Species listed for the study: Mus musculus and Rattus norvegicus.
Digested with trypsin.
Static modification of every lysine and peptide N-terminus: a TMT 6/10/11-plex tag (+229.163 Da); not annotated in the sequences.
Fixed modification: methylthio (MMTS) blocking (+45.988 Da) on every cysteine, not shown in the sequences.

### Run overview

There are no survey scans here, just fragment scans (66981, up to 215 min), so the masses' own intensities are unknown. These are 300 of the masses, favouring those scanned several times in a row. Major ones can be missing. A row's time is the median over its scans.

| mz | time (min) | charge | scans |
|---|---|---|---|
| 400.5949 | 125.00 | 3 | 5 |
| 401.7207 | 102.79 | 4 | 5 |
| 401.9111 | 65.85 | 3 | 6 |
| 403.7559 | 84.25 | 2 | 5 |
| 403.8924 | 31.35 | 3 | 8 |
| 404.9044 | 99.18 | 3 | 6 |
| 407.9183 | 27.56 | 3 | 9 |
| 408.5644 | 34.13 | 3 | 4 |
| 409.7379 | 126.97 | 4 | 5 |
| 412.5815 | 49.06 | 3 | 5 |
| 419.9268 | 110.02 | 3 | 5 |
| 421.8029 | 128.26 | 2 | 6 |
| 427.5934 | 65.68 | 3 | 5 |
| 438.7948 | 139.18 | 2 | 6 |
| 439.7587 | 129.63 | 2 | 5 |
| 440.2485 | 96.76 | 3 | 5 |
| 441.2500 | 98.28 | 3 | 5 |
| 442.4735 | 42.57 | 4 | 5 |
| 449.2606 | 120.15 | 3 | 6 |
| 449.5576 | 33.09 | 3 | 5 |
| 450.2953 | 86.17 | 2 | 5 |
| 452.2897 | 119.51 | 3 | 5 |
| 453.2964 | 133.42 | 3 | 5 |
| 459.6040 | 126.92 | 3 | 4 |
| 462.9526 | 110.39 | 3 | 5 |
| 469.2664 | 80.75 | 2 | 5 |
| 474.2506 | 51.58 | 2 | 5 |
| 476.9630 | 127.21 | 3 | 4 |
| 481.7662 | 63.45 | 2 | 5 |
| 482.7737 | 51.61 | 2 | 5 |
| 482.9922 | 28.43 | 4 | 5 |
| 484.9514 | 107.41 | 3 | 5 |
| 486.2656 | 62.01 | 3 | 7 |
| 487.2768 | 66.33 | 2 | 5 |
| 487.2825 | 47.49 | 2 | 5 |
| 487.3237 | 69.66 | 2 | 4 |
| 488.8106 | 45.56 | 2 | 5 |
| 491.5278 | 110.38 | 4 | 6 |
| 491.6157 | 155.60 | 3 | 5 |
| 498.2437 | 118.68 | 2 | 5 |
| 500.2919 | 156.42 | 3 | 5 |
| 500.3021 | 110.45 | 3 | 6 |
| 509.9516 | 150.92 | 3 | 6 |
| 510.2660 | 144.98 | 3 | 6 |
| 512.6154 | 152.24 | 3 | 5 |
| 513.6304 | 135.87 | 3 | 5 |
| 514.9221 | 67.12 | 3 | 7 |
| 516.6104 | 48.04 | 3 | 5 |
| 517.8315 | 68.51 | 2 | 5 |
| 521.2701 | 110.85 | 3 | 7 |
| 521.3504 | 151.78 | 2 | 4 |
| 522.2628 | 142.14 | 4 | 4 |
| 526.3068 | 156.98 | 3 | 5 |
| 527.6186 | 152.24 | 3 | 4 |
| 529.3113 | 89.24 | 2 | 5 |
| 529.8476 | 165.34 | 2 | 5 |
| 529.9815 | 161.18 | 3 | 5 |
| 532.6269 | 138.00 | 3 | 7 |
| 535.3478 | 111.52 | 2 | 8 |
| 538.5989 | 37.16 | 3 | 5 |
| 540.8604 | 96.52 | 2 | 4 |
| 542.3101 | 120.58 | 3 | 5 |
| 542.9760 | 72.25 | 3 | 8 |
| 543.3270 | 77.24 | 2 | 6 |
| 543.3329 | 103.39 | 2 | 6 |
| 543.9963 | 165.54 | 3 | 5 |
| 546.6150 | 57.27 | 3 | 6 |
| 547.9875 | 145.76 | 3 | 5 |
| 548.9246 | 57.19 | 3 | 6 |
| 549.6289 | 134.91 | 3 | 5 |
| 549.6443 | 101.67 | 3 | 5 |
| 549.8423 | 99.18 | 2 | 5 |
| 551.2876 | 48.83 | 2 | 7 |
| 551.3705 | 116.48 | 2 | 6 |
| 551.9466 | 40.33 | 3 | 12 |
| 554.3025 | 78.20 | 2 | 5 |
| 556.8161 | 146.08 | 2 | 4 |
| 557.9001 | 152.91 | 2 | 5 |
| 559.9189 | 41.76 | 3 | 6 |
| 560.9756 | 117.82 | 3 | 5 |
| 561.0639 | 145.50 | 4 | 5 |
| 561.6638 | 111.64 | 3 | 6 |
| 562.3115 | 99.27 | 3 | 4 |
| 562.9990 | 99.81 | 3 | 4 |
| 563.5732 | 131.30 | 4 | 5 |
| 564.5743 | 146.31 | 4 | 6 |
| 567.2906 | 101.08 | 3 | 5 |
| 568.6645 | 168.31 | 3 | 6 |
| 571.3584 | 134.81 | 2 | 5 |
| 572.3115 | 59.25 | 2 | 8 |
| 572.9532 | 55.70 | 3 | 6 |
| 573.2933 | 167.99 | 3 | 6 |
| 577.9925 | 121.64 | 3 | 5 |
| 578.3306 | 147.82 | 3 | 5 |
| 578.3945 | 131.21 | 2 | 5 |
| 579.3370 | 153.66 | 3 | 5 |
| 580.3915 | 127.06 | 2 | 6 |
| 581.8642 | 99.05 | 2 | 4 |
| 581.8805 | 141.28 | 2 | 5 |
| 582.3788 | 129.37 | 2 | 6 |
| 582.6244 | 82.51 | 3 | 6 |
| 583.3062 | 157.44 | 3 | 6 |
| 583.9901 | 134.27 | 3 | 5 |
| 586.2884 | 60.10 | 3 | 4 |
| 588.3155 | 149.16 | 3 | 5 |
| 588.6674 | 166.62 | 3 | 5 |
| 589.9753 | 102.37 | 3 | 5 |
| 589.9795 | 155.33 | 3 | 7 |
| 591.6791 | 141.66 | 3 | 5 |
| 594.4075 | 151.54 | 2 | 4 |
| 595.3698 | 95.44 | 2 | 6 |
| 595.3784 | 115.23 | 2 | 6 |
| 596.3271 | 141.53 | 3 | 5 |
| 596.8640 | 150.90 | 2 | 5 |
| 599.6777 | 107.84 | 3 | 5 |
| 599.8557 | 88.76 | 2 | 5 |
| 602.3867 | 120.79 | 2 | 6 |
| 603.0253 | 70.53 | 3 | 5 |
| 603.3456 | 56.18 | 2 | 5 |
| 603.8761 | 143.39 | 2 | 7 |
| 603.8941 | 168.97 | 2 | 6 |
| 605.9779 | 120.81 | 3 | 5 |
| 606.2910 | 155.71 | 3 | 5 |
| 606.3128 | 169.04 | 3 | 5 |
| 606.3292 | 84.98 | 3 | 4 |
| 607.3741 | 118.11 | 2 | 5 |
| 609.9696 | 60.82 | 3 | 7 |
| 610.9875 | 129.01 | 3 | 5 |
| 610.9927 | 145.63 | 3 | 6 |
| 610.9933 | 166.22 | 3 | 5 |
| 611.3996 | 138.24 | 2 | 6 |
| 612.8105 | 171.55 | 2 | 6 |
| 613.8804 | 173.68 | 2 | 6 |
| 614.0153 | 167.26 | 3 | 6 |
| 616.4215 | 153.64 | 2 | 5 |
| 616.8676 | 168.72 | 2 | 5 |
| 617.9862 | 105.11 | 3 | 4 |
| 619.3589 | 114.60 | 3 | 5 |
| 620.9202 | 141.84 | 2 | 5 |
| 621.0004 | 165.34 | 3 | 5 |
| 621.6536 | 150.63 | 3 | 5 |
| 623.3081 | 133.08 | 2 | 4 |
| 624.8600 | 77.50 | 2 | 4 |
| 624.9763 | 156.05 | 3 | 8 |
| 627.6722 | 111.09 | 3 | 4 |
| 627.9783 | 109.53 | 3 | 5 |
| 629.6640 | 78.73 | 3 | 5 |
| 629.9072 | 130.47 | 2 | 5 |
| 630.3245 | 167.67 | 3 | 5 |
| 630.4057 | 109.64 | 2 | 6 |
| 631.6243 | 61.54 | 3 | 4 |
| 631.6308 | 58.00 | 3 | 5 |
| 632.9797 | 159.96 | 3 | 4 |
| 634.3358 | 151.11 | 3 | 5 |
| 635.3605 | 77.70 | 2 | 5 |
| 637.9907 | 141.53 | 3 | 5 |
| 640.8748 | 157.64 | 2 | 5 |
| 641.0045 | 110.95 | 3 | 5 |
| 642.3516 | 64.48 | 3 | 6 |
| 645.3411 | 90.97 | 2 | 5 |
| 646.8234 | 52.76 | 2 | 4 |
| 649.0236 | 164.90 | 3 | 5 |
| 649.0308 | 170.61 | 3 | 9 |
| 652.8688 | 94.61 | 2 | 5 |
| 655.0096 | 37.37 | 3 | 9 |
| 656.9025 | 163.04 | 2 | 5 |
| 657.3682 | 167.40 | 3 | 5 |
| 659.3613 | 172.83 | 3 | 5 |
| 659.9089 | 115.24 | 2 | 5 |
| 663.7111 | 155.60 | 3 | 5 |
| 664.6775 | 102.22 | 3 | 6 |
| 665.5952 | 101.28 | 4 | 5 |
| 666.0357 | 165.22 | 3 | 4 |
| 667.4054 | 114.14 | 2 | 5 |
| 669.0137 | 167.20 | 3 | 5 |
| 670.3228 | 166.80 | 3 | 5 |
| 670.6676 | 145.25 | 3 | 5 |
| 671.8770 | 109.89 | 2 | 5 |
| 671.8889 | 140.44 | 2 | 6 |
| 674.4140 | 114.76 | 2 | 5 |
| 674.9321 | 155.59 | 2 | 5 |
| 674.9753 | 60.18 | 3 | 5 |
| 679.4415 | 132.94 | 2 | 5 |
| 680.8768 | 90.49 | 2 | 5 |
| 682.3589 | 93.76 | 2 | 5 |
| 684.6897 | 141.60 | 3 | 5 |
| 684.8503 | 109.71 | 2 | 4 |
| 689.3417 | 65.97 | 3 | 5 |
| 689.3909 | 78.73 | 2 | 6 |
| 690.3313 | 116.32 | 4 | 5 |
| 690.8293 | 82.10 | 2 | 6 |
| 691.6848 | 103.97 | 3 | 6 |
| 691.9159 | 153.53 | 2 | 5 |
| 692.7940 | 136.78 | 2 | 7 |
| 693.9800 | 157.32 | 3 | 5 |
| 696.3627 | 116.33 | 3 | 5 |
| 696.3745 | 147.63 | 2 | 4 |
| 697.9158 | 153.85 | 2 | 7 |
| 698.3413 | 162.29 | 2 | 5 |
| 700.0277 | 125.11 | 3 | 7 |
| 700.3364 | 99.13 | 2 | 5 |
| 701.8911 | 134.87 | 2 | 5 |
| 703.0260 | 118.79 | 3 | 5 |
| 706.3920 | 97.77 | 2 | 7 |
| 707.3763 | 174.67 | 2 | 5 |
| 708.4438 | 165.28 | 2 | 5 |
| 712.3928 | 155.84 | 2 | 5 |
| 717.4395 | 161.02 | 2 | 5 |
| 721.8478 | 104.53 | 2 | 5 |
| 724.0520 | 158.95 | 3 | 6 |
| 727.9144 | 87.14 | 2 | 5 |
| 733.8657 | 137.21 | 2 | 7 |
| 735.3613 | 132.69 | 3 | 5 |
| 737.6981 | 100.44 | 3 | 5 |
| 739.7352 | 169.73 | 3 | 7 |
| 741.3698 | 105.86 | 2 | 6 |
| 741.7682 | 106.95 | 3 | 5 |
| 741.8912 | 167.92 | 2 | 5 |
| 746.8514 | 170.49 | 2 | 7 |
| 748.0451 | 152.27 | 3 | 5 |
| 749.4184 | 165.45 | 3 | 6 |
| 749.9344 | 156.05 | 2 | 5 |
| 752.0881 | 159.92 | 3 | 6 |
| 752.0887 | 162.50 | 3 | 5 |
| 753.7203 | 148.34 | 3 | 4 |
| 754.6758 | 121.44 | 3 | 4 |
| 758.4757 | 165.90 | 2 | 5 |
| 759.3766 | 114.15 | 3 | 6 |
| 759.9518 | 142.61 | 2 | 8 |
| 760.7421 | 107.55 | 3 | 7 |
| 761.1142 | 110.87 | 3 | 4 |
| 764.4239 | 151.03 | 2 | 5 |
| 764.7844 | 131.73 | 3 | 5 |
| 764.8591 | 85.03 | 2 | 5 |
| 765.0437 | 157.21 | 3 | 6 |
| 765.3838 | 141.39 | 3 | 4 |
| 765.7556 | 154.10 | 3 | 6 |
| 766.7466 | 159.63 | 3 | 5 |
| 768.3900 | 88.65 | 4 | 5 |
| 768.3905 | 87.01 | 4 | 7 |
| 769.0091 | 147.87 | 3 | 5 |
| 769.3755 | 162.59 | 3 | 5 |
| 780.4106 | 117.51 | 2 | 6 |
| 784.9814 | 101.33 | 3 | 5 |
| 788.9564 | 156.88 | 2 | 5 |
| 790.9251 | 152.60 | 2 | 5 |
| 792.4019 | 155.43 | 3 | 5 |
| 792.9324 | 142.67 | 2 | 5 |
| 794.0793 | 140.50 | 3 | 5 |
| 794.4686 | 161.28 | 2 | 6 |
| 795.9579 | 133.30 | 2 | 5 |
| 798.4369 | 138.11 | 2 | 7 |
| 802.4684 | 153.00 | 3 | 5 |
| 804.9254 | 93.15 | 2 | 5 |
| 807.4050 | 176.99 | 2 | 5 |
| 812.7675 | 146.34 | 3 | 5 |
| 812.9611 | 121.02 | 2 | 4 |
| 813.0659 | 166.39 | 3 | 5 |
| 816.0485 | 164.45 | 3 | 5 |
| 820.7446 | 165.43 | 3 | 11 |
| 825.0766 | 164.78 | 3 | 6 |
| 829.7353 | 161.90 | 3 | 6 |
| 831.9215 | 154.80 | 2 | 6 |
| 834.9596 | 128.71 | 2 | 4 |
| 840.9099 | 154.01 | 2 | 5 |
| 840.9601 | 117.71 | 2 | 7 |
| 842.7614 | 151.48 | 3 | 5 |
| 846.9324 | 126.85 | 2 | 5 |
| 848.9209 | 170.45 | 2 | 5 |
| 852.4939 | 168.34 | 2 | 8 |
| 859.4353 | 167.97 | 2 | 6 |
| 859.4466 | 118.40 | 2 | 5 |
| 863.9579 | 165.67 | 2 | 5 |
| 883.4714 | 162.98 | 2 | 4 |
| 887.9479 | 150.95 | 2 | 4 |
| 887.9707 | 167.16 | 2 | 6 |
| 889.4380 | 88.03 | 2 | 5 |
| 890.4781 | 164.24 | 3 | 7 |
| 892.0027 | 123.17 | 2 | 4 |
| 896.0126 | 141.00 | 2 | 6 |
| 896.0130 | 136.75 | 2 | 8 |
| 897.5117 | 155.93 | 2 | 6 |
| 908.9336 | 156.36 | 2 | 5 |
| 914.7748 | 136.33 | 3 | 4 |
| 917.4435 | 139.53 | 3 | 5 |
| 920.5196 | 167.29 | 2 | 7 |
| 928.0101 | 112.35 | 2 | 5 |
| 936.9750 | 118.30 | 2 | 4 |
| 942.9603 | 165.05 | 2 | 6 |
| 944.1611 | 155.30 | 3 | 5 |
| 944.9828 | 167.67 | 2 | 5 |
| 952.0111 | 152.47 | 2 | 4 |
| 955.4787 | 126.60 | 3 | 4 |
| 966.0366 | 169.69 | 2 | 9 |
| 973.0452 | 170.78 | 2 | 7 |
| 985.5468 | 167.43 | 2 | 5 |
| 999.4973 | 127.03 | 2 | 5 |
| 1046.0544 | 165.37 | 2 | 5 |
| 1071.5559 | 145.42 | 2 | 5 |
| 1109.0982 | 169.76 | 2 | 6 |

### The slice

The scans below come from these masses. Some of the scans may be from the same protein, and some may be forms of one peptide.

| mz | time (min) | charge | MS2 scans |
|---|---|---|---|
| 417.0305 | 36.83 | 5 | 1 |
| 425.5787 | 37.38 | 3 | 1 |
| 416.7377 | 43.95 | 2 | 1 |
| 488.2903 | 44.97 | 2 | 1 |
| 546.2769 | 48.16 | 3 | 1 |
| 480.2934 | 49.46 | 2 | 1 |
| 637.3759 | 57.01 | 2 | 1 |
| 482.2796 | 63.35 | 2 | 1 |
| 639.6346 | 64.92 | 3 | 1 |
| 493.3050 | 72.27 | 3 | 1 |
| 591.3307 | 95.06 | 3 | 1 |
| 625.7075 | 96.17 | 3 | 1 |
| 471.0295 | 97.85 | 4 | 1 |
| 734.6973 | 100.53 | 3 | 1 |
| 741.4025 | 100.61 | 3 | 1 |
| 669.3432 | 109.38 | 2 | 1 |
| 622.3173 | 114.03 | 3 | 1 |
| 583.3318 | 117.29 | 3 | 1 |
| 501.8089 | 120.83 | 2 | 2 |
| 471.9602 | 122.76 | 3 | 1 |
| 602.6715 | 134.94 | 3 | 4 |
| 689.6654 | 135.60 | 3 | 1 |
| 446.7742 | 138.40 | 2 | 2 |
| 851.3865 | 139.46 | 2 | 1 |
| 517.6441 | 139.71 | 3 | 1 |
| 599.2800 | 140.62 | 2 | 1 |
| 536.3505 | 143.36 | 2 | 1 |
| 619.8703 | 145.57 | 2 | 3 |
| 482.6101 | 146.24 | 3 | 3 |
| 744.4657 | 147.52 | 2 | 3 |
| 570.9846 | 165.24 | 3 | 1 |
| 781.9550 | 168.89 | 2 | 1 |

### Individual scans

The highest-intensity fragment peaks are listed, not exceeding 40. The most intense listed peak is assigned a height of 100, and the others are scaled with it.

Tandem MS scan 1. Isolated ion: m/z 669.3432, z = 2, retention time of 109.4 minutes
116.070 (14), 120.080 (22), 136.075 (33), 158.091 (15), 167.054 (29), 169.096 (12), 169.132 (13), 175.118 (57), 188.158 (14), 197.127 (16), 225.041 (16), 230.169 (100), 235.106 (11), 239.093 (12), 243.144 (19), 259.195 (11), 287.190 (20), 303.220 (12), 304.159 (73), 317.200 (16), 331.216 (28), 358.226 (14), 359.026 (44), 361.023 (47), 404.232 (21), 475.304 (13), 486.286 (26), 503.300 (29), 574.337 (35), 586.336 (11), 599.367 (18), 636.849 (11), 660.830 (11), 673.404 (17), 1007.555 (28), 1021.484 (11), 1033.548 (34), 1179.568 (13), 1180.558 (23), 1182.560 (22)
ID: SSVAVNNCIR [near certain]
Assignments: {"y1": 175.118, "y9": 1021.484, "b1": 317.200, "b2": 404.232, "b3": 503.300, "b4": 574.337, "b5": 673.404, "y1-NH3": 158.091, "a3": 475.304, "p-NH3++": 660.830, "intact tag": 230.169}

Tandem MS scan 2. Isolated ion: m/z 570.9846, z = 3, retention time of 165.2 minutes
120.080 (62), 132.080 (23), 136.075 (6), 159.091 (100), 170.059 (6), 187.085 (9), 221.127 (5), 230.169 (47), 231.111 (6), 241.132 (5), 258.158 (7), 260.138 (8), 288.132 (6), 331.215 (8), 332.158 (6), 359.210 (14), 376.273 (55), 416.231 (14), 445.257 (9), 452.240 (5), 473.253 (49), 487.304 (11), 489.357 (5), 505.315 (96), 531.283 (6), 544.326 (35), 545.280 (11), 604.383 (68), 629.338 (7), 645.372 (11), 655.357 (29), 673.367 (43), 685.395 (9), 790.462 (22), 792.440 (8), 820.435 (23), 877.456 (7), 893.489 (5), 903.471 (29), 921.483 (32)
ID: EGGVTFTWVEK [near certain]
Assignments: {"y1": 376.273, "y2": 505.315, "y3": 604.383, "y4": 790.462, "b1": 359.210, "b2": 416.231, "b3": 473.253, "b5": 673.367, "b6": 820.435, "b7": 921.483, "y2-H2O": 487.304, "b5-H2O": 655.357, "b7-H2O": 903.471, "a1": 331.215, "a3": 445.257, "a5": 645.372, "a6": 792.440, "a7": 893.489, "internal-TW-CO": 260.138, "internal-TW": 288.132, "F immonium": 120.080, "W immonium": 159.091, "intact tag": 230.169}

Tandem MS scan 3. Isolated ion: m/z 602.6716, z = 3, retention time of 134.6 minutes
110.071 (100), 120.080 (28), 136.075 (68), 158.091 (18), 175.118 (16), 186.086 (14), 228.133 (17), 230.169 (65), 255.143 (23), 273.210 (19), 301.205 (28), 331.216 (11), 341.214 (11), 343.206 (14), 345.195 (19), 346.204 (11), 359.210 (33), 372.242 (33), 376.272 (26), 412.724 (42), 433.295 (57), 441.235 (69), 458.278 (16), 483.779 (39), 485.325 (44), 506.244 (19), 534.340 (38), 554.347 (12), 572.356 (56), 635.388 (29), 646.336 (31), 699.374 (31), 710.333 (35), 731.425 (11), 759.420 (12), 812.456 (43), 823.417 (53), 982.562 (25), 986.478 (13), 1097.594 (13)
ID: AALSHDGILNLEAPR [near certain]
Assignments: {"y1": 175.118, "y3": 343.206, "y6": 699.374, "y7": 812.456, "y9": 982.562, "y10": 1097.594, "b1": 301.205, "b2": 372.242, "b3": 485.325, "b4": 572.356, "b6++": 412.724, "b7++": 441.235, "y1-NH3": 158.091, "y2-NH3": 255.143, "b4-H2O": 554.347, "b5-H2O++": 346.204, "a1": 273.210, "internal-LN": 228.133, "internal-ILN": 341.214, "H immonium": 110.071, "intact tag": 230.169}

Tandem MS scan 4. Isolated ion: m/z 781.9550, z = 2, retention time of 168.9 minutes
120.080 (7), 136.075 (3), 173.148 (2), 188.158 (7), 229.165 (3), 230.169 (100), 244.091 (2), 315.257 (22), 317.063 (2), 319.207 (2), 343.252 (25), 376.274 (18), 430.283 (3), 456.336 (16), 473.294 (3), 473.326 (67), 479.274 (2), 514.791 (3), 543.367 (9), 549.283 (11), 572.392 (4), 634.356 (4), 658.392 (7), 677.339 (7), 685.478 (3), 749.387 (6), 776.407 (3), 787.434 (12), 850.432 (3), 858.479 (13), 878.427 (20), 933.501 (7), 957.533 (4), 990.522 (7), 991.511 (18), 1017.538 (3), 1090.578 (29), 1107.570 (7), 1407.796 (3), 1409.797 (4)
ID: ILSCGELVPK [near certain]
Assignments: {"y1": 376.274, "y2": 473.326, "y3": 572.392, "y4": 685.478, "y8": 1107.570, "b1": 343.252, "b2": 456.336, "b3": 543.367, "b5": 749.387, "b6": 878.427, "b7": 991.511, "b8": 1090.578, "a1": 315.257, "a6": 850.432, "intact tag": 230.169}

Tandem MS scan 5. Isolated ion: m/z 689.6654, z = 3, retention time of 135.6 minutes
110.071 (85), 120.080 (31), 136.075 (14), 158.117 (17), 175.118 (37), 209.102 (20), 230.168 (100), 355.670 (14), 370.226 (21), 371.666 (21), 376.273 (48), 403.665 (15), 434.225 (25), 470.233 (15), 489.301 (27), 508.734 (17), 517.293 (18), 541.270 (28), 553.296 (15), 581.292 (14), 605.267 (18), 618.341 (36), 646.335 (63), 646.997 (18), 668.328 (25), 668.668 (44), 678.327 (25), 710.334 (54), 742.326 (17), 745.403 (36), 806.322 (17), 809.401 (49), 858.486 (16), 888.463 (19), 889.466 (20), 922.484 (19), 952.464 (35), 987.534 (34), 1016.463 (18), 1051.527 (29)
ID: not identified

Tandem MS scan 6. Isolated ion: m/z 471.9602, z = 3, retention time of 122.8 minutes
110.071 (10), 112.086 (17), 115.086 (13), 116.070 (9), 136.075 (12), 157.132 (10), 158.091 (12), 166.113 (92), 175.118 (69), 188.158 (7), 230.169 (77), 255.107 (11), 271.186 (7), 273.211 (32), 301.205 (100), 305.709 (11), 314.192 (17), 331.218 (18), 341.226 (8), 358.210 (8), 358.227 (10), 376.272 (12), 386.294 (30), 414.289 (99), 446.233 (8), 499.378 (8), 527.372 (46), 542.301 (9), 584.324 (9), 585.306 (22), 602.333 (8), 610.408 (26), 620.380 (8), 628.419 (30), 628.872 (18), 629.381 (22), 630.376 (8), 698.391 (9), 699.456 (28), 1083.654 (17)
ID: AIITALGVDRR [near certain]
Assignments: {"y1": 175.118, "y2": 331.218, "y2++": 166.113, "y5": 602.333, "y6++": 358.210, "b1": 301.205, "b2": 414.289, "b3": 527.372, "b4": 628.419, "b5": 699.456, "b9": 1083.654, "b10++": 620.380, "y1-NH3": 158.091, "y2-NH3": 314.192, "y5-H2O": 584.324, "y5-NH3": 585.306, "y6-NH3": 698.391, "b4-H2O": 610.408, "a1": 273.211, "a2": 386.294, "a3": 499.378, "R-NH3 immonium": 112.086, "intact tag": 230.169}

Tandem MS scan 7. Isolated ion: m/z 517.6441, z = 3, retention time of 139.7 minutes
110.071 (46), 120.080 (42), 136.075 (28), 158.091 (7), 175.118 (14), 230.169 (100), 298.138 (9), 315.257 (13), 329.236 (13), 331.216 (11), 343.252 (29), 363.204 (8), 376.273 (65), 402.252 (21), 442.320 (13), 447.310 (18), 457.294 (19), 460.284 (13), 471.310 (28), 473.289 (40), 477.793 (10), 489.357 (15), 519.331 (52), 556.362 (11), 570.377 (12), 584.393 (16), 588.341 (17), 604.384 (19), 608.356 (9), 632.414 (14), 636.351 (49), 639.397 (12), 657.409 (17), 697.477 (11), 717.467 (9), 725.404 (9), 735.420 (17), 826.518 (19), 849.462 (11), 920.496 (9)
ID: IQLLEHQLATR [near certain]
Assignments: {"y1": 175.118, "y4": 460.284, "y5": 588.341, "y6": 725.404, "y6++": 363.204, "b1": 343.252, "b2": 471.310, "b3": 584.393, "b4": 697.477, "b5": 826.518, "y1-NH3": 158.091, "b6-H2O++": 473.289, "a1": 315.257, "H immonium": 110.071, "intact tag": 230.169}

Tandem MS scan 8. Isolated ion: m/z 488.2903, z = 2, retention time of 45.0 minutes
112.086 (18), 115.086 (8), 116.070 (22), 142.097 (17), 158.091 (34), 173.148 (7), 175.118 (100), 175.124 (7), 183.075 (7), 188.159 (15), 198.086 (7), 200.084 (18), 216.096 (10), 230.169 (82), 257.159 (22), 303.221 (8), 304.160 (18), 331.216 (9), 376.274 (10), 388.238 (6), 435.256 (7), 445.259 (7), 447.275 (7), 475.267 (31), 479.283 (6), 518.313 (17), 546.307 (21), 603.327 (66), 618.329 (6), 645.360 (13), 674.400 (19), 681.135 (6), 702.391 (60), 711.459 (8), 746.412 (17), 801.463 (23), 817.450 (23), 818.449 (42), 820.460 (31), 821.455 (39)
ID: TGSAGVVR [near certain]
Assignments: {"y1": 175.118, "y7": 645.360, "b1": 331.216, "b2": 388.238, "b3": 475.267, "b4": 546.307, "b5": 603.327, "b6": 702.391, "b7": 801.463, "y1-NH3": 158.091, "y2-NH3": 257.159, "a1": 303.221, "a3": 447.275, "a4": 518.313, "a6": 674.400, "p-H2O++": 479.283, "internal-GSA-H2O": 198.086, "internal-GSA": 216.096, "R-NH3 immonium": 112.086, "intact tag": 230.169}

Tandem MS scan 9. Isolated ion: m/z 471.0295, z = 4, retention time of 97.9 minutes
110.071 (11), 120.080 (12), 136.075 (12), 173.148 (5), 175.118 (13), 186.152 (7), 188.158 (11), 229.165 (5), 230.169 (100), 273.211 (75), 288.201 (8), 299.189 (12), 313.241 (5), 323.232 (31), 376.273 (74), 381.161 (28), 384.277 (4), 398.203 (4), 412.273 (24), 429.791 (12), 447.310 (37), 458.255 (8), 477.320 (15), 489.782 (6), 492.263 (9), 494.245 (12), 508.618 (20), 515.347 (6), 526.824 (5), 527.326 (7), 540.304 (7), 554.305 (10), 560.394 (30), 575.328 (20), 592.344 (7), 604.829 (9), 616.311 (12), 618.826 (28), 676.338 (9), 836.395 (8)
ID: FDKEEEIRK [near certain]
Assignments: {"y1": 376.273, "y3++": 323.232, "b2": 492.263, "b4++": 489.782, "b5++": 554.305, "b6++": 618.826, "y2-NH3": 515.347, "F immonium": 120.080, "intact tag": 230.169}

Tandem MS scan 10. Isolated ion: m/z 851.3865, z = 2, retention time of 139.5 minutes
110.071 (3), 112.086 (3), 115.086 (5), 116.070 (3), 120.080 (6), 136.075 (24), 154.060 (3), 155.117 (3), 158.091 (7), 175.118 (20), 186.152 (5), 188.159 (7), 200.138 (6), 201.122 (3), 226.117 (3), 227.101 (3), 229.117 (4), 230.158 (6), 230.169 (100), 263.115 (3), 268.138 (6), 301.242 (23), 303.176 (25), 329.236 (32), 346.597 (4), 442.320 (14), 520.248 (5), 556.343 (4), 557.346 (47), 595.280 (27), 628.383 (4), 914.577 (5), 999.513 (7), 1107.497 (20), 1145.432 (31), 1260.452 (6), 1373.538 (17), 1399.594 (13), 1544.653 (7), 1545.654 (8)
ID: VLDANTCDYEQR [near certain]
Assignments: {"y1": 175.118, "y2": 303.176, "y4": 595.280, "y9": 1145.432, "y10": 1260.452, "y11": 1373.538, "b1": 329.236, "b2": 442.320, "b3": 557.346, "b4": 628.383, "b8": 1107.497, "b10": 1399.594, "y1-NH3": 158.091, "a1": 301.242, "internal-LD-CO": 201.122, "internal-LD": 229.117, "R-NH3 immonium": 112.086, "Y immonium": 136.075, "intact tag": 230.169}

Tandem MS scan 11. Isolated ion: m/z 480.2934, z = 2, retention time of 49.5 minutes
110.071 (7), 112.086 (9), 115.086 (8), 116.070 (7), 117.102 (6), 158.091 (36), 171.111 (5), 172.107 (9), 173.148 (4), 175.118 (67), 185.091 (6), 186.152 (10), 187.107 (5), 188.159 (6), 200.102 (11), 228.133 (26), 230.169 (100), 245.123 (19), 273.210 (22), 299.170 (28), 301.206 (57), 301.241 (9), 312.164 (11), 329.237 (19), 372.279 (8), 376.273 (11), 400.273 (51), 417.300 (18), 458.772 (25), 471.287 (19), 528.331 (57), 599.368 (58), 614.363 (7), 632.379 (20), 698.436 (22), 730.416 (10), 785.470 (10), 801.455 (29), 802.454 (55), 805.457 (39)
ID: AVQAVSR [likely]
Assignments: {"y1": 175.118, "b1": 301.206, "b2": 400.273, "b3": 528.331, "b4": 599.368, "b5": 698.436, "b6": 785.470, "y1-NH3": 158.091, "y2-NH3": 245.123, "a1": 273.210, "a2": 372.279, "p-H2O++": 471.287, "internal-AV": 171.111, "internal-QA-CO": 172.107, "internal-VS": 187.107, "internal-QA": 200.102, "internal-VQ": 228.133, "internal-VQA": 299.170, "R-NH3 immonium": 112.086, "intact tag": 230.169}

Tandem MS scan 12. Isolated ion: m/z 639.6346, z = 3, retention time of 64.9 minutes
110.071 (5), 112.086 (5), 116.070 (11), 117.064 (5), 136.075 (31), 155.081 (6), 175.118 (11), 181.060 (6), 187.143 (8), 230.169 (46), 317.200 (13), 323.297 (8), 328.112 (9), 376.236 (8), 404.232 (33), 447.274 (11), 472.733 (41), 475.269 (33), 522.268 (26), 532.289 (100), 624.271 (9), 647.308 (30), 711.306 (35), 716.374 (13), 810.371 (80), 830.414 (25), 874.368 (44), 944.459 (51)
ID: SSAGPSNNVYSGGSM(+15.99)TR [near certain]
Assignments: {"y1": 175.118, "y6": 624.271, "y7": 711.306, "y8": 874.368, "b1": 317.200, "b2": 404.232, "b3": 475.269, "b4": 532.289, "b6": 716.374, "b7": 830.414, "b8": 944.459, "y7-CH4SO": 647.308, "y8-CH4SO": 810.371, "a2": 376.236, "a3": 447.274, "internal-GP": 155.081, "R-NH3 immonium": 112.086, "Y immonium": 136.075, "intact tag": 230.169}

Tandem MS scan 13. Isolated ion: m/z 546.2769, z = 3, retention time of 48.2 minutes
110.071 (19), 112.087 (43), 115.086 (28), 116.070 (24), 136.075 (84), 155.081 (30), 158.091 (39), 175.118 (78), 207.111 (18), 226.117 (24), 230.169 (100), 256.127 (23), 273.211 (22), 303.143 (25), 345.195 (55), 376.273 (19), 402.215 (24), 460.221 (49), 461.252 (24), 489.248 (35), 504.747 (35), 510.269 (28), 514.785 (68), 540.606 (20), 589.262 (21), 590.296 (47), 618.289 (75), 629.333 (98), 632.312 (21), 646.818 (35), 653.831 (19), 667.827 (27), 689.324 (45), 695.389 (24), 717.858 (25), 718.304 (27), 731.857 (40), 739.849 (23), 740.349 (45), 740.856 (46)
ID: DGSEAYRPGTAQR [near certain]
Assignments: {"y1": 175.118, "y6": 629.333, "y9++": 510.269, "y12++": 646.818, "b1": 345.195, "b2": 402.215, "b3": 489.248, "b4": 618.289, "b5": 689.324, "b7++": 504.747, "b10++": 632.312, "b11++": 667.827, "b12++": 731.857, "y1-NH3": 158.091, "a3": 461.252, "a4": 590.296, "p-NH3+++": 540.606, "internal-PG": 155.081, "internal-PGT": 256.127, "R-NH3 immonium": 112.087, "Y immonium": 136.075, "intact tag": 230.169}

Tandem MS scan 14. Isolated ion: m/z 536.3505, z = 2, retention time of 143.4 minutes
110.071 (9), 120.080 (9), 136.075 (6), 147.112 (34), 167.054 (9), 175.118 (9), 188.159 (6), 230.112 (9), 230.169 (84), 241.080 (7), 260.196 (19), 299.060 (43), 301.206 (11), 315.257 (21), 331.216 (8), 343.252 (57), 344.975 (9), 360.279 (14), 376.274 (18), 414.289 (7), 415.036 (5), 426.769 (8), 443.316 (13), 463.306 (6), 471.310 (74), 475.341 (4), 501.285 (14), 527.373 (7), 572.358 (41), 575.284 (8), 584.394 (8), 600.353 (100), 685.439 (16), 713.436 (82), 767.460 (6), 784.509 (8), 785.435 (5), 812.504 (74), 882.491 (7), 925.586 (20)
ID: not identified

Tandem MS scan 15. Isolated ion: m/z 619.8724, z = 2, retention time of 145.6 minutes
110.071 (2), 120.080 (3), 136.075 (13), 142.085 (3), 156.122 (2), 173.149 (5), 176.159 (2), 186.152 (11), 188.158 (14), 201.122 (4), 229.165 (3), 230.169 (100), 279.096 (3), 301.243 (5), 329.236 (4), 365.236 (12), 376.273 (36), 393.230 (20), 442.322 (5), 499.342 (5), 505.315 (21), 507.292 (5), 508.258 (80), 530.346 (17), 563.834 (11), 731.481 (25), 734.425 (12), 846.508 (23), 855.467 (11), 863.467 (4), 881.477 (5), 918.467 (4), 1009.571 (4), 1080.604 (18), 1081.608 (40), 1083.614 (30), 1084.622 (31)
ID: unknown

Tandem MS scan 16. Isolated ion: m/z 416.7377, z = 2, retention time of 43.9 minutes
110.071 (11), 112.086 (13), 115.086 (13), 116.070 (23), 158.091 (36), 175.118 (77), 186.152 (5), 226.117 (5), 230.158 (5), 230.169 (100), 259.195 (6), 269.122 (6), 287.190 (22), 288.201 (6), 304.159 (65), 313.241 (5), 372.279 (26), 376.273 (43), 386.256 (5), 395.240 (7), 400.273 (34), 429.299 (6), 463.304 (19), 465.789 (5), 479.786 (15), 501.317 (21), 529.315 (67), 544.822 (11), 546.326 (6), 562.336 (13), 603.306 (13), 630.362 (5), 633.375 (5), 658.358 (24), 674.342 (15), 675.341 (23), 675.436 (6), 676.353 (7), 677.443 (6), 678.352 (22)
ID: unidentified

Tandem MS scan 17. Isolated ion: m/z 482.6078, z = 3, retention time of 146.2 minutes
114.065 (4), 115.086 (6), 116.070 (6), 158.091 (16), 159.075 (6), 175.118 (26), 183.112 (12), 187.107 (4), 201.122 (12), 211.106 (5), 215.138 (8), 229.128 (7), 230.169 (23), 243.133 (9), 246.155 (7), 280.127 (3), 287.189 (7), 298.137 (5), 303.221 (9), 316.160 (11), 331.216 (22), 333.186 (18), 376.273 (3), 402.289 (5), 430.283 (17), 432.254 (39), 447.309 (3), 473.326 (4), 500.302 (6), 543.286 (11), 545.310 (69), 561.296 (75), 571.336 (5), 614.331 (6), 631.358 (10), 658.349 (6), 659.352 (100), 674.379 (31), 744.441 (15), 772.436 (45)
ID: TVDNLLEVSAR [near certain]
Assignments: {"y1": 175.118, "y2": 246.155, "y3": 333.186, "y4": 432.254, "y5": 561.296, "y6": 674.379, "b1": 331.216, "b2": 430.283, "b3": 545.310, "b4": 659.352, "b5": 772.436, "y1-NH3": 158.091, "y2-NH3": 229.128, "y3-NH3": 316.160, "y5-H2O": 543.286, "a1": 303.221, "a2": 402.289, "a4": 631.358, "a5": 744.441, "internal-SA": 159.075, "internal-VS": 187.107, "internal-LE-CO": 215.138, "internal-LE": 243.133, "intact tag": 230.169}

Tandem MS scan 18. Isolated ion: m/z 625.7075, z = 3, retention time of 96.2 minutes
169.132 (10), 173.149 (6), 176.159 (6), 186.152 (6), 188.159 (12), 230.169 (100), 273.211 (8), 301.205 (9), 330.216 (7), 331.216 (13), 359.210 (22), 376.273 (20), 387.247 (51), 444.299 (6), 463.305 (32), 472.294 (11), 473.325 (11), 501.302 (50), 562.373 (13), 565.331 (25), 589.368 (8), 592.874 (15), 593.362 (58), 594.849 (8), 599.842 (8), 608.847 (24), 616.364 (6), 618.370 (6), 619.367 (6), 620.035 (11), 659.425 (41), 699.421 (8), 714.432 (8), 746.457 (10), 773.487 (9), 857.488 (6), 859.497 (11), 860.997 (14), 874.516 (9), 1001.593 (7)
ID: KADIDQSPVSK [near certain]
Assignments: {"y1": 376.273, "y2": 463.305, "y3": 562.373, "y4": 659.425, "y4++": 330.216, "y5": 746.457, "y6": 874.516, "b3": 773.487, "b3++": 387.247, "b5": 1001.593, "b5++": 501.302, "b6++": 565.331, "b7++": 608.847, "y6-NH3": 857.488, "b7-H2O++": 599.842, "p-NH3+++": 620.035, "intact tag": 230.169}

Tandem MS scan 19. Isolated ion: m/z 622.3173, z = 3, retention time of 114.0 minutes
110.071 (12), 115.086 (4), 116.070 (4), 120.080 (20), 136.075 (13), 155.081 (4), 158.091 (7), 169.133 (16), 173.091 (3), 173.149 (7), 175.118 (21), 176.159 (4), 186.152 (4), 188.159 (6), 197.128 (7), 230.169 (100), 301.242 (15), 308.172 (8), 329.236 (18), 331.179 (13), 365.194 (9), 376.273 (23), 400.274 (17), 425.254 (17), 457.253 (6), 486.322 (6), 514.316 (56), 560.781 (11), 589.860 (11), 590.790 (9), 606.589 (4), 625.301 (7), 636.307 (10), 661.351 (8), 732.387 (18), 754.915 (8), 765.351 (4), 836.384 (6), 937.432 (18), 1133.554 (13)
ID: VANM(+15.99)APVTAEGFQER [near certain]
Assignments: {"y1": 175.118, "y5": 636.307, "y6": 765.351, "y7": 836.384, "y8": 937.432, "y10": 1133.554, "b1": 329.236, "b2": 400.274, "b3": 514.316, "b4": 661.351, "b5": 732.387, "y1-NH3": 158.091, "a1": 301.242, "a3": 486.322, "internal-TA-H2O": 155.081, "internal-PV-CO": 169.133, "internal-TA": 173.091, "internal-PV": 197.128, "F immonium": 120.080, "intact tag": 230.169}

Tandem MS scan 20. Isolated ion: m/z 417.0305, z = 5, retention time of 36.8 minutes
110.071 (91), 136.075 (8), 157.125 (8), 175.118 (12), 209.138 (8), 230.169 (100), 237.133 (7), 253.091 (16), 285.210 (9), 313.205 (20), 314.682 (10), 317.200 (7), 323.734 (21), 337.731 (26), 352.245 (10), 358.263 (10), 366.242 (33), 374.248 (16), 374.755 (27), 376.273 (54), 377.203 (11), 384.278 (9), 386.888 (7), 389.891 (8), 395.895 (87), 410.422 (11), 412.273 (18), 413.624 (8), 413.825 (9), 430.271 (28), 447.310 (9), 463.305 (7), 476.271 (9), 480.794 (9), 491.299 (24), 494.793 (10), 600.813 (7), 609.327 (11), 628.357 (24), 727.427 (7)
ID: SKGQENDHVHDK [near certain]
Assignments: {"y1": 376.273, "y2": 491.299, "y3": 628.357, "y3++": 314.682, "y4": 727.427, "b1": 317.200, "b2++": 337.731, "b3++": 366.242, "b4++": 430.271, "b5++": 494.793, "b7++": 609.327, "y1-H2O": 358.263, "b7-NH3++": 600.813, "p-NH3^5": 413.624, "internal-HV-CO": 209.138, "internal-HV": 237.133, "internal-DH": 253.091, "H immonium": 110.071, "intact tag": 230.169, "p-NH3^5 isotope": 413.825}

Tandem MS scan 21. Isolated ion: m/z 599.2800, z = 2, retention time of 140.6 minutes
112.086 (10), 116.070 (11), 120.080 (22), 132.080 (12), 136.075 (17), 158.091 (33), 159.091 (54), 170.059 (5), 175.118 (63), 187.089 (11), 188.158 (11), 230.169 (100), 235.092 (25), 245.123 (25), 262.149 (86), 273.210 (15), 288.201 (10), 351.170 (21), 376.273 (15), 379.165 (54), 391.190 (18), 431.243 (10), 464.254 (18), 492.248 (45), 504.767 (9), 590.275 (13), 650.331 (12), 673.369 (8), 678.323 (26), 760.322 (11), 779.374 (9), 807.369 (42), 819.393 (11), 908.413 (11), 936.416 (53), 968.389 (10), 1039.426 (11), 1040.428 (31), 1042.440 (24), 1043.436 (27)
ID: CLWEESR [near certain]
Assignments: {"y1": 175.118, "y2": 262.149, "y3": 391.190, "y6": 819.393, "b1": 379.165, "b2": 492.248, "b3": 678.323, "b4": 807.369, "b5": 936.416, "y1-NH3": 158.091, "y2-NH3": 245.123, "a1": 351.170, "a2": 464.254, "a3": 650.331, "a4": 779.374, "a5": 908.413, "p-H2O++": 590.275, "R-NH3 immonium": 112.086, "W immonium": 159.091, "intact tag": 230.169}

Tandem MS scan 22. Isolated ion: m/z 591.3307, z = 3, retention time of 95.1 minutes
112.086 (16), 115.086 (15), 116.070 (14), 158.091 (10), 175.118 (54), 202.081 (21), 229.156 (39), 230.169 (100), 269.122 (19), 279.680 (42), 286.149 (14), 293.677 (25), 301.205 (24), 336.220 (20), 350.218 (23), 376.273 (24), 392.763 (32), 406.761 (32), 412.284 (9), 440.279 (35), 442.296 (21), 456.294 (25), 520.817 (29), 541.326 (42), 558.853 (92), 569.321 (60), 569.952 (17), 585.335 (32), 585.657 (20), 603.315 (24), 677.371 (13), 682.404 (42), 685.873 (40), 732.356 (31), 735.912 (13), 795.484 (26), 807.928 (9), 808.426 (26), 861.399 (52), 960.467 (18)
ID: AREILVEESNVQR [near certain]
Assignments: {"y1": 175.118, "y5": 603.315, "y6": 732.356, "y7": 861.399, "y8": 960.467, "b1": 301.205, "b2++": 229.156, "b3++": 293.677, "b4++": 350.218, "b5++": 406.761, "b6++": 456.294, "b7++": 520.817, "b8++": 585.335, "b10++": 685.873, "y1-NH3": 158.091, "y2-NH3": 286.149, "b2-NH3": 440.279, "b3-NH3": 569.321, "b4-NH3": 682.404, "b5-NH3": 795.484, "p-NH3+++": 585.657, "internal-SN": 202.081, "R-NH3 immonium": 112.086, "intact tag": 230.169}

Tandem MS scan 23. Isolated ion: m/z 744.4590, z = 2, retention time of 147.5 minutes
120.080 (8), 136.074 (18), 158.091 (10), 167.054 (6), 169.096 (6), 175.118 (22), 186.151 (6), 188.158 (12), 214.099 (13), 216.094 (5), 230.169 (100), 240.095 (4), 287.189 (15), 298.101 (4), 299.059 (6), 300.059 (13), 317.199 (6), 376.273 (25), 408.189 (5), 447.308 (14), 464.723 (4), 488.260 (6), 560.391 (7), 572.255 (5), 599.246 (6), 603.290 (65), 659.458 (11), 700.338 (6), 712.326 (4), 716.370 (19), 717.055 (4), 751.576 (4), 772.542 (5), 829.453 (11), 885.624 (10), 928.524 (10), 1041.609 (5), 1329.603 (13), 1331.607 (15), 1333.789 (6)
ID: SGNDIIVLAK [near certain]
Assignments: {"y1": 376.273, "y2": 447.308, "y3": 560.391, "y4": 659.458, "y5": 772.542, "y6": 885.624, "b1": 317.199, "b3": 488.260, "b4": 603.290, "b5": 716.370, "b6": 829.453, "b7": 928.524, "b8": 1041.609, "intact tag": 230.169}

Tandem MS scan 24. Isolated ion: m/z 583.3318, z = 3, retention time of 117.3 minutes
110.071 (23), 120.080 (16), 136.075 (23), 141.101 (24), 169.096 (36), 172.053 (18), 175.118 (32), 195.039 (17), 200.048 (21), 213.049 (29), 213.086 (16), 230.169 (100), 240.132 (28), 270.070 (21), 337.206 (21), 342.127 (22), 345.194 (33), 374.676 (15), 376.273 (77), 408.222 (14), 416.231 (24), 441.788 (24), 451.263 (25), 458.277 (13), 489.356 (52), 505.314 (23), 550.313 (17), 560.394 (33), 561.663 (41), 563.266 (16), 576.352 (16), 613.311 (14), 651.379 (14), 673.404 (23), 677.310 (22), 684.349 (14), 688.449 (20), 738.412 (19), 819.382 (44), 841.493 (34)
ID: DAM(+15.99)NAAIQQAIK [very likely]
Assignments: {"y1": 376.273, "y2": 489.356, "y3": 560.394, "y4": 688.449, "b1": 345.194, "b2": 416.231, "b3": 563.266, "b4": 677.310, "b6": 819.382, "b4-CH4SO": 613.311, "b5-CH4SO": 684.349, "intact tag": 230.169}

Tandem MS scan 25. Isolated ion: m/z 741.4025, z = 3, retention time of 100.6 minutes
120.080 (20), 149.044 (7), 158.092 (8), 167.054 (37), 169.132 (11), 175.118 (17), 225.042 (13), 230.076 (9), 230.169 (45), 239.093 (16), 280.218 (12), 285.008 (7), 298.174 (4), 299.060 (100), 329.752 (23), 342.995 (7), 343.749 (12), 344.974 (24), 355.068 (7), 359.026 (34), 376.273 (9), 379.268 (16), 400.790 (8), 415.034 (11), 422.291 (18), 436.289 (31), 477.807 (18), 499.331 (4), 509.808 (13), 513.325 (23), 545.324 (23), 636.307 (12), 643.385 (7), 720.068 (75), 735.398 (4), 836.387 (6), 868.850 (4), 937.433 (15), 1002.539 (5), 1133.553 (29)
Relative to scan 19, this peptide measures about 357.26 Da heavier. The peaks in common include that scan's y1, y5, y7, y8 and y10.
ID: KVANM(+15.99)APVTAEGFQER [near certain]
Assignments: {"y1": 175.118, "y5": 636.307, "y7": 836.387, "y8": 937.433, "y10": 1133.553, "b2++": 343.749, "b3++": 379.268, "b4++": 436.289, "b5++": 509.808, "b6++": 545.324, "b8++": 643.385, "y1-NH3": 158.092, "p-CH4SO+++": 720.068, "p-H2O+++": 735.398, "internal-PVT": 298.174, "F immonium": 120.080, "intact tag": 230.169}

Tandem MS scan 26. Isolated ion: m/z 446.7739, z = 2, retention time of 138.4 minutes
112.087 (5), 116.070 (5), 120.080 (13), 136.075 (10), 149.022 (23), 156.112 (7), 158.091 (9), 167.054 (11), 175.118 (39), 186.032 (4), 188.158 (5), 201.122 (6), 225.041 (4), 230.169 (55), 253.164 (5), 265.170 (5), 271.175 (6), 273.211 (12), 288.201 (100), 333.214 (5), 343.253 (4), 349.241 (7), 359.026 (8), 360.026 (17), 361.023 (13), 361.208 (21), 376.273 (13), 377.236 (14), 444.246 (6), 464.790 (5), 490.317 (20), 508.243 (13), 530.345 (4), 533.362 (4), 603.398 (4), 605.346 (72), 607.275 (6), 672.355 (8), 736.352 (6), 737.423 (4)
ID: no reliable match

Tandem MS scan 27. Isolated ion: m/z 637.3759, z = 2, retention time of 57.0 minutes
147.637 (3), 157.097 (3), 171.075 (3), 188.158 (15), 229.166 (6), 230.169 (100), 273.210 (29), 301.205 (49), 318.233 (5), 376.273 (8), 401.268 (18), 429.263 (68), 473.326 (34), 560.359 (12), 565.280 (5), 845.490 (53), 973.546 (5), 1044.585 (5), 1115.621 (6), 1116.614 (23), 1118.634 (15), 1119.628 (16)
ID: AQPSTSPK [near certain]
Assignments: {"y1": 376.273, "y2": 473.326, "y3": 560.359, "y6": 845.490, "y7": 973.546, "b1": 301.205, "b2": 429.263, "a1": 273.210, "a2": 401.268, "intact tag": 230.169}

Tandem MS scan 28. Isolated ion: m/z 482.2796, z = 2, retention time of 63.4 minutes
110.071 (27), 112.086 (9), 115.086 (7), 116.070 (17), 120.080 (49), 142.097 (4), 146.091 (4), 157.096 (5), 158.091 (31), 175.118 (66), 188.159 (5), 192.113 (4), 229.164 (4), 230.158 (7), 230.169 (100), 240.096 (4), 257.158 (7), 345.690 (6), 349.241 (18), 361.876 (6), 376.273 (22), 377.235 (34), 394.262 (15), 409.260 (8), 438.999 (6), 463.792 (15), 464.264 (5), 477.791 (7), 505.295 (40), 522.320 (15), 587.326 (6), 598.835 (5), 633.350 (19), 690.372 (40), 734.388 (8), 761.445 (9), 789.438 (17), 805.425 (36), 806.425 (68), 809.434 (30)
ID: no confident match

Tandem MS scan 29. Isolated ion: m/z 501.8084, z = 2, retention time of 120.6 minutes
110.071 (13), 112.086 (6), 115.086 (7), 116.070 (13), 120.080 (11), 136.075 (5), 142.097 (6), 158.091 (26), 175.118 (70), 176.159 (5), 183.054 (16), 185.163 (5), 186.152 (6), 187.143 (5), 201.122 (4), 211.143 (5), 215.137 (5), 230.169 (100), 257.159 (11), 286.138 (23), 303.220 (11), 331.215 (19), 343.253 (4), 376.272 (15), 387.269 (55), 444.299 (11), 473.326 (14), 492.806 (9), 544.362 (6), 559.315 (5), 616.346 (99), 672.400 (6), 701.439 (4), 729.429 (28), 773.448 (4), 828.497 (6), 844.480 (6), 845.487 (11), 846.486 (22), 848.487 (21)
ID: TLGDLVR [very likely]
Assignments: {"y1": 175.118, "y3": 387.269, "y5": 559.315, "y6": 672.400, "b1": 331.215, "b2": 444.299, "b4": 616.346, "b5": 729.429, "b6": 828.497, "y1-NH3": 158.091, "y2-NH3": 257.159, "a1": 303.220, "a3": 473.326, "a5": 701.439, "p-H2O++": 492.806, "internal-LGD": 286.138, "R-NH3 immonium": 112.086, "intact tag": 230.169}

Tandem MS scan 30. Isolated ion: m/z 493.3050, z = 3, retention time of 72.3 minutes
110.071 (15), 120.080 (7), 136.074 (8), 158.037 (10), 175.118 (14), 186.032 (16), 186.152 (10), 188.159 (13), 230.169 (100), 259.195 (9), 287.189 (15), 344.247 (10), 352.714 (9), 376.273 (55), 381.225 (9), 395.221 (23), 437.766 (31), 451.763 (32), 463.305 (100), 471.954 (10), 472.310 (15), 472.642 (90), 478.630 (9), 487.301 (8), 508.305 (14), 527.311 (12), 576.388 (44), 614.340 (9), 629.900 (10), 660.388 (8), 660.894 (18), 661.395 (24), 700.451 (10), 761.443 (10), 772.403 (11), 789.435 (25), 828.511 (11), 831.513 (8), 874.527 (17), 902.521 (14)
ID: RGTSTGIISK [very likely]
Assignments: {"y1": 376.273, "y2": 463.305, "y3": 576.388, "b6": 789.435, "b6++": 395.221, "b7": 902.521, "b7++": 451.763, "b8++": 508.305, "b3-NH3": 527.311, "b4-NH3": 614.340, "b6-NH3": 772.403, "a6": 761.443, "a7": 874.527, "p-H2O+++": 487.301, "intact tag": 230.169}

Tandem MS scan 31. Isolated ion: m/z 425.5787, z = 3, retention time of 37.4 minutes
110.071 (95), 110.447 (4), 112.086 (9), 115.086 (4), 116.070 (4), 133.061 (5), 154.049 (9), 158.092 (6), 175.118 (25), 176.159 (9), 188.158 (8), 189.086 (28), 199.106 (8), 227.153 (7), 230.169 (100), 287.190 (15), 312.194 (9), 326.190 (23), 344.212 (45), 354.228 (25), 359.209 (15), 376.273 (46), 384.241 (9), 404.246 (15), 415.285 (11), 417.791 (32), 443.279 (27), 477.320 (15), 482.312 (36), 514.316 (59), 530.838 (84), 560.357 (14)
ID: NVAHM(+15.99)TK [near certain]
Assignments: {"y1": 376.273, "y2": 477.320, "b1": 344.212, "b2": 443.279, "b3": 514.316, "b4++": 326.190, "y3-CH4SO": 560.357, "a2": 415.285, "p-CH4SO+++": 404.246, "H immonium": 110.071, "intact tag": 230.169}

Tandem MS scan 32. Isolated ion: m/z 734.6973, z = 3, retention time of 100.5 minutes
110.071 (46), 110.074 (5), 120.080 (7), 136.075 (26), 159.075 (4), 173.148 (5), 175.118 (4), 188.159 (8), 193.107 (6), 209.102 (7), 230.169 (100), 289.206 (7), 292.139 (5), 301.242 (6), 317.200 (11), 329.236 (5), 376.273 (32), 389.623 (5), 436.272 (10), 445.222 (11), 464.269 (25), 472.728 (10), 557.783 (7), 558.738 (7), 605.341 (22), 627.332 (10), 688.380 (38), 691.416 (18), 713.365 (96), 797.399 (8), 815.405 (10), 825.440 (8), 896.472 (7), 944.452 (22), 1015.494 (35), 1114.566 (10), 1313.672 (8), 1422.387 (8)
ID: SFYSTEAVQAHM(+15.99)NDK [near certain]
Assignments: {"y1": 376.273, "y3": 605.341, "y5++": 445.222, "b1": 317.200, "b2": 464.269, "b3": 627.332, "b5": 815.405, "b6": 944.452, "b7": 1015.494, "b8": 1114.566, "b10": 1313.672, "y4-CH4SO": 688.380, "y5-CH4SO": 825.440, "y6-CH4SO": 896.472, "b5-H2O": 797.399, "a1": 289.206, "a2": 436.272, "p-CH4SO+++": 713.365, "internal-AH": 209.102, "H immonium": 110.071, "F immonium": 120.080, "Y immonium": 136.075, "intact tag": 230.169}

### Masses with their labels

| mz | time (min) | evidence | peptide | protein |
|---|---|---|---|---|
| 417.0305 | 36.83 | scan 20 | SKGQENDHVHDK | Ppig |
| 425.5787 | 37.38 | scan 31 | NVAHM(+15.99)TK | Znf622 |
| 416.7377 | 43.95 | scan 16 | not assigned | - |
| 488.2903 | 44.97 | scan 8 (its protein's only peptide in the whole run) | TGSAGVVR | Lemd2 (rests on one peptide) |
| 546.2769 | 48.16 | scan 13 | DGSEAYRPGTAQR | Mark1 |
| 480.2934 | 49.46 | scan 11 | AVQAVSR (uncertain) | Znf622, if the peptide is right |
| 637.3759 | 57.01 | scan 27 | AQPSTSPK | Znf622 |
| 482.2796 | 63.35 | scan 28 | not assigned | - |
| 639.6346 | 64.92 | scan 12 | SSAGPSNNVYSGGSM(+15.99)TR | Mark1 |
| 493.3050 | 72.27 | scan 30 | RGTSTGIISK | Mark1 |
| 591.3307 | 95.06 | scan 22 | AREILVEESNVQR | Ppp4c |
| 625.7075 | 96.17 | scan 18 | KADIDQSPVSK | Ppig |
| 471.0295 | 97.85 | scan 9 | FDKEEEIRK | Gcn1 |
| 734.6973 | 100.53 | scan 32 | SFYSTEAVQAHM(+15.99)NDK | Znf622 |
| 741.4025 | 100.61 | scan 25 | KVANM(+15.99)APVTAEGFQER | Znf622 |
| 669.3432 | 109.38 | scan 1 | SSVAVNNCIR | Apbb1 (or a close relative) |
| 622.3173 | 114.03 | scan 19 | VANM(+15.99)APVTAEGFQER | Znf622 |
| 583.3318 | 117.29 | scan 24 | DAM(+15.99)NAAIQQAIK | Znf622 |
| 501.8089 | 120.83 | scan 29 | TLGDLVR | Gcn1 |
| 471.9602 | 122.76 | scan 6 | AIITALGVDRR | Gcn1 |
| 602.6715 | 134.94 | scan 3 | AALSHDGILNLEAPR | Hspb2 |
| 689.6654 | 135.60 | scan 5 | not assigned | - |
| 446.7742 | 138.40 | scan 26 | not assigned | - |
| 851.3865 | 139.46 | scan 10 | VLDANTCDYEQR | Mark1 (or a close relative) |
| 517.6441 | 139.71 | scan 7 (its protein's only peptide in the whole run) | IQLLEHQLATR | Ccser2 (rests on one peptide) |
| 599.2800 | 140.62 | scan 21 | CLWEESR | Stat3 |
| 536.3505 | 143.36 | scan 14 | not assigned | - |
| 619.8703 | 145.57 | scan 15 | not assigned | - |
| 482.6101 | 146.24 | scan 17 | TVDNLLEVSAR | Hspb2 |
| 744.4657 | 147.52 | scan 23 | SGNDIIVLAK | Ctnna1 (or a close relative) |
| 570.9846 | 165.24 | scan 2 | EGGVTFTWVEK | Stat3 |
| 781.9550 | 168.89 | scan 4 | ILSCGELVPK | Ppig |

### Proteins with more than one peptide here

- Scans 2 and 21: 2 peptides of Signal transducer and activator of transcription 3 (Stat3, P52631, Rattus norvegicus). These scans cover residues 108-114 and 616-626 of its 770 residues.
- Scans 3 and 17: 2 peptides of Heat shock protein beta-2 (Hspb2, O35878, Rattus norvegicus). These scans cover residues 92-102 and 134-148 of its 182 residues.
- Scans 4, 18 and 20: 3 peptides of Peptidyl-prolyl cis-trans isomerase G (Ppig, O55035, Rattus norvegicus). These scans cover residues 171-180, 679-689 and 723-734 of its 752 residues.
- Scans 6, 9 and 29: 3 peptides of Stalled ribosome sensor GCN1 (Gcn1, F1LRI5, Rattus norvegicus). These scans cover residues 1135-1143, 1872-1882 and 1948-1954 of its 2671 residues.
- Scans 10, 12, 13 and 30: 4 peptides of Serine/threonine-protein kinase MARK1 (Mark1, O08678, Rattus norvegicus). These scans cover residues 485-501, 571-583, 646-655 and 722-733 of its 793 residues. 1 of the peptides could also come from a close relative.
- Scans 19, 24, 25, 27, 31 and 32: 6 peptides of Cytoplasmic 60S subunit biogenesis factor ZNF622 (Znf622, Q7TM96, Rattus norvegicus). These scans cover residues 35-50, 126-145, 260-266 and 307-321 of its 386 residues. Scan 11 may belong here too.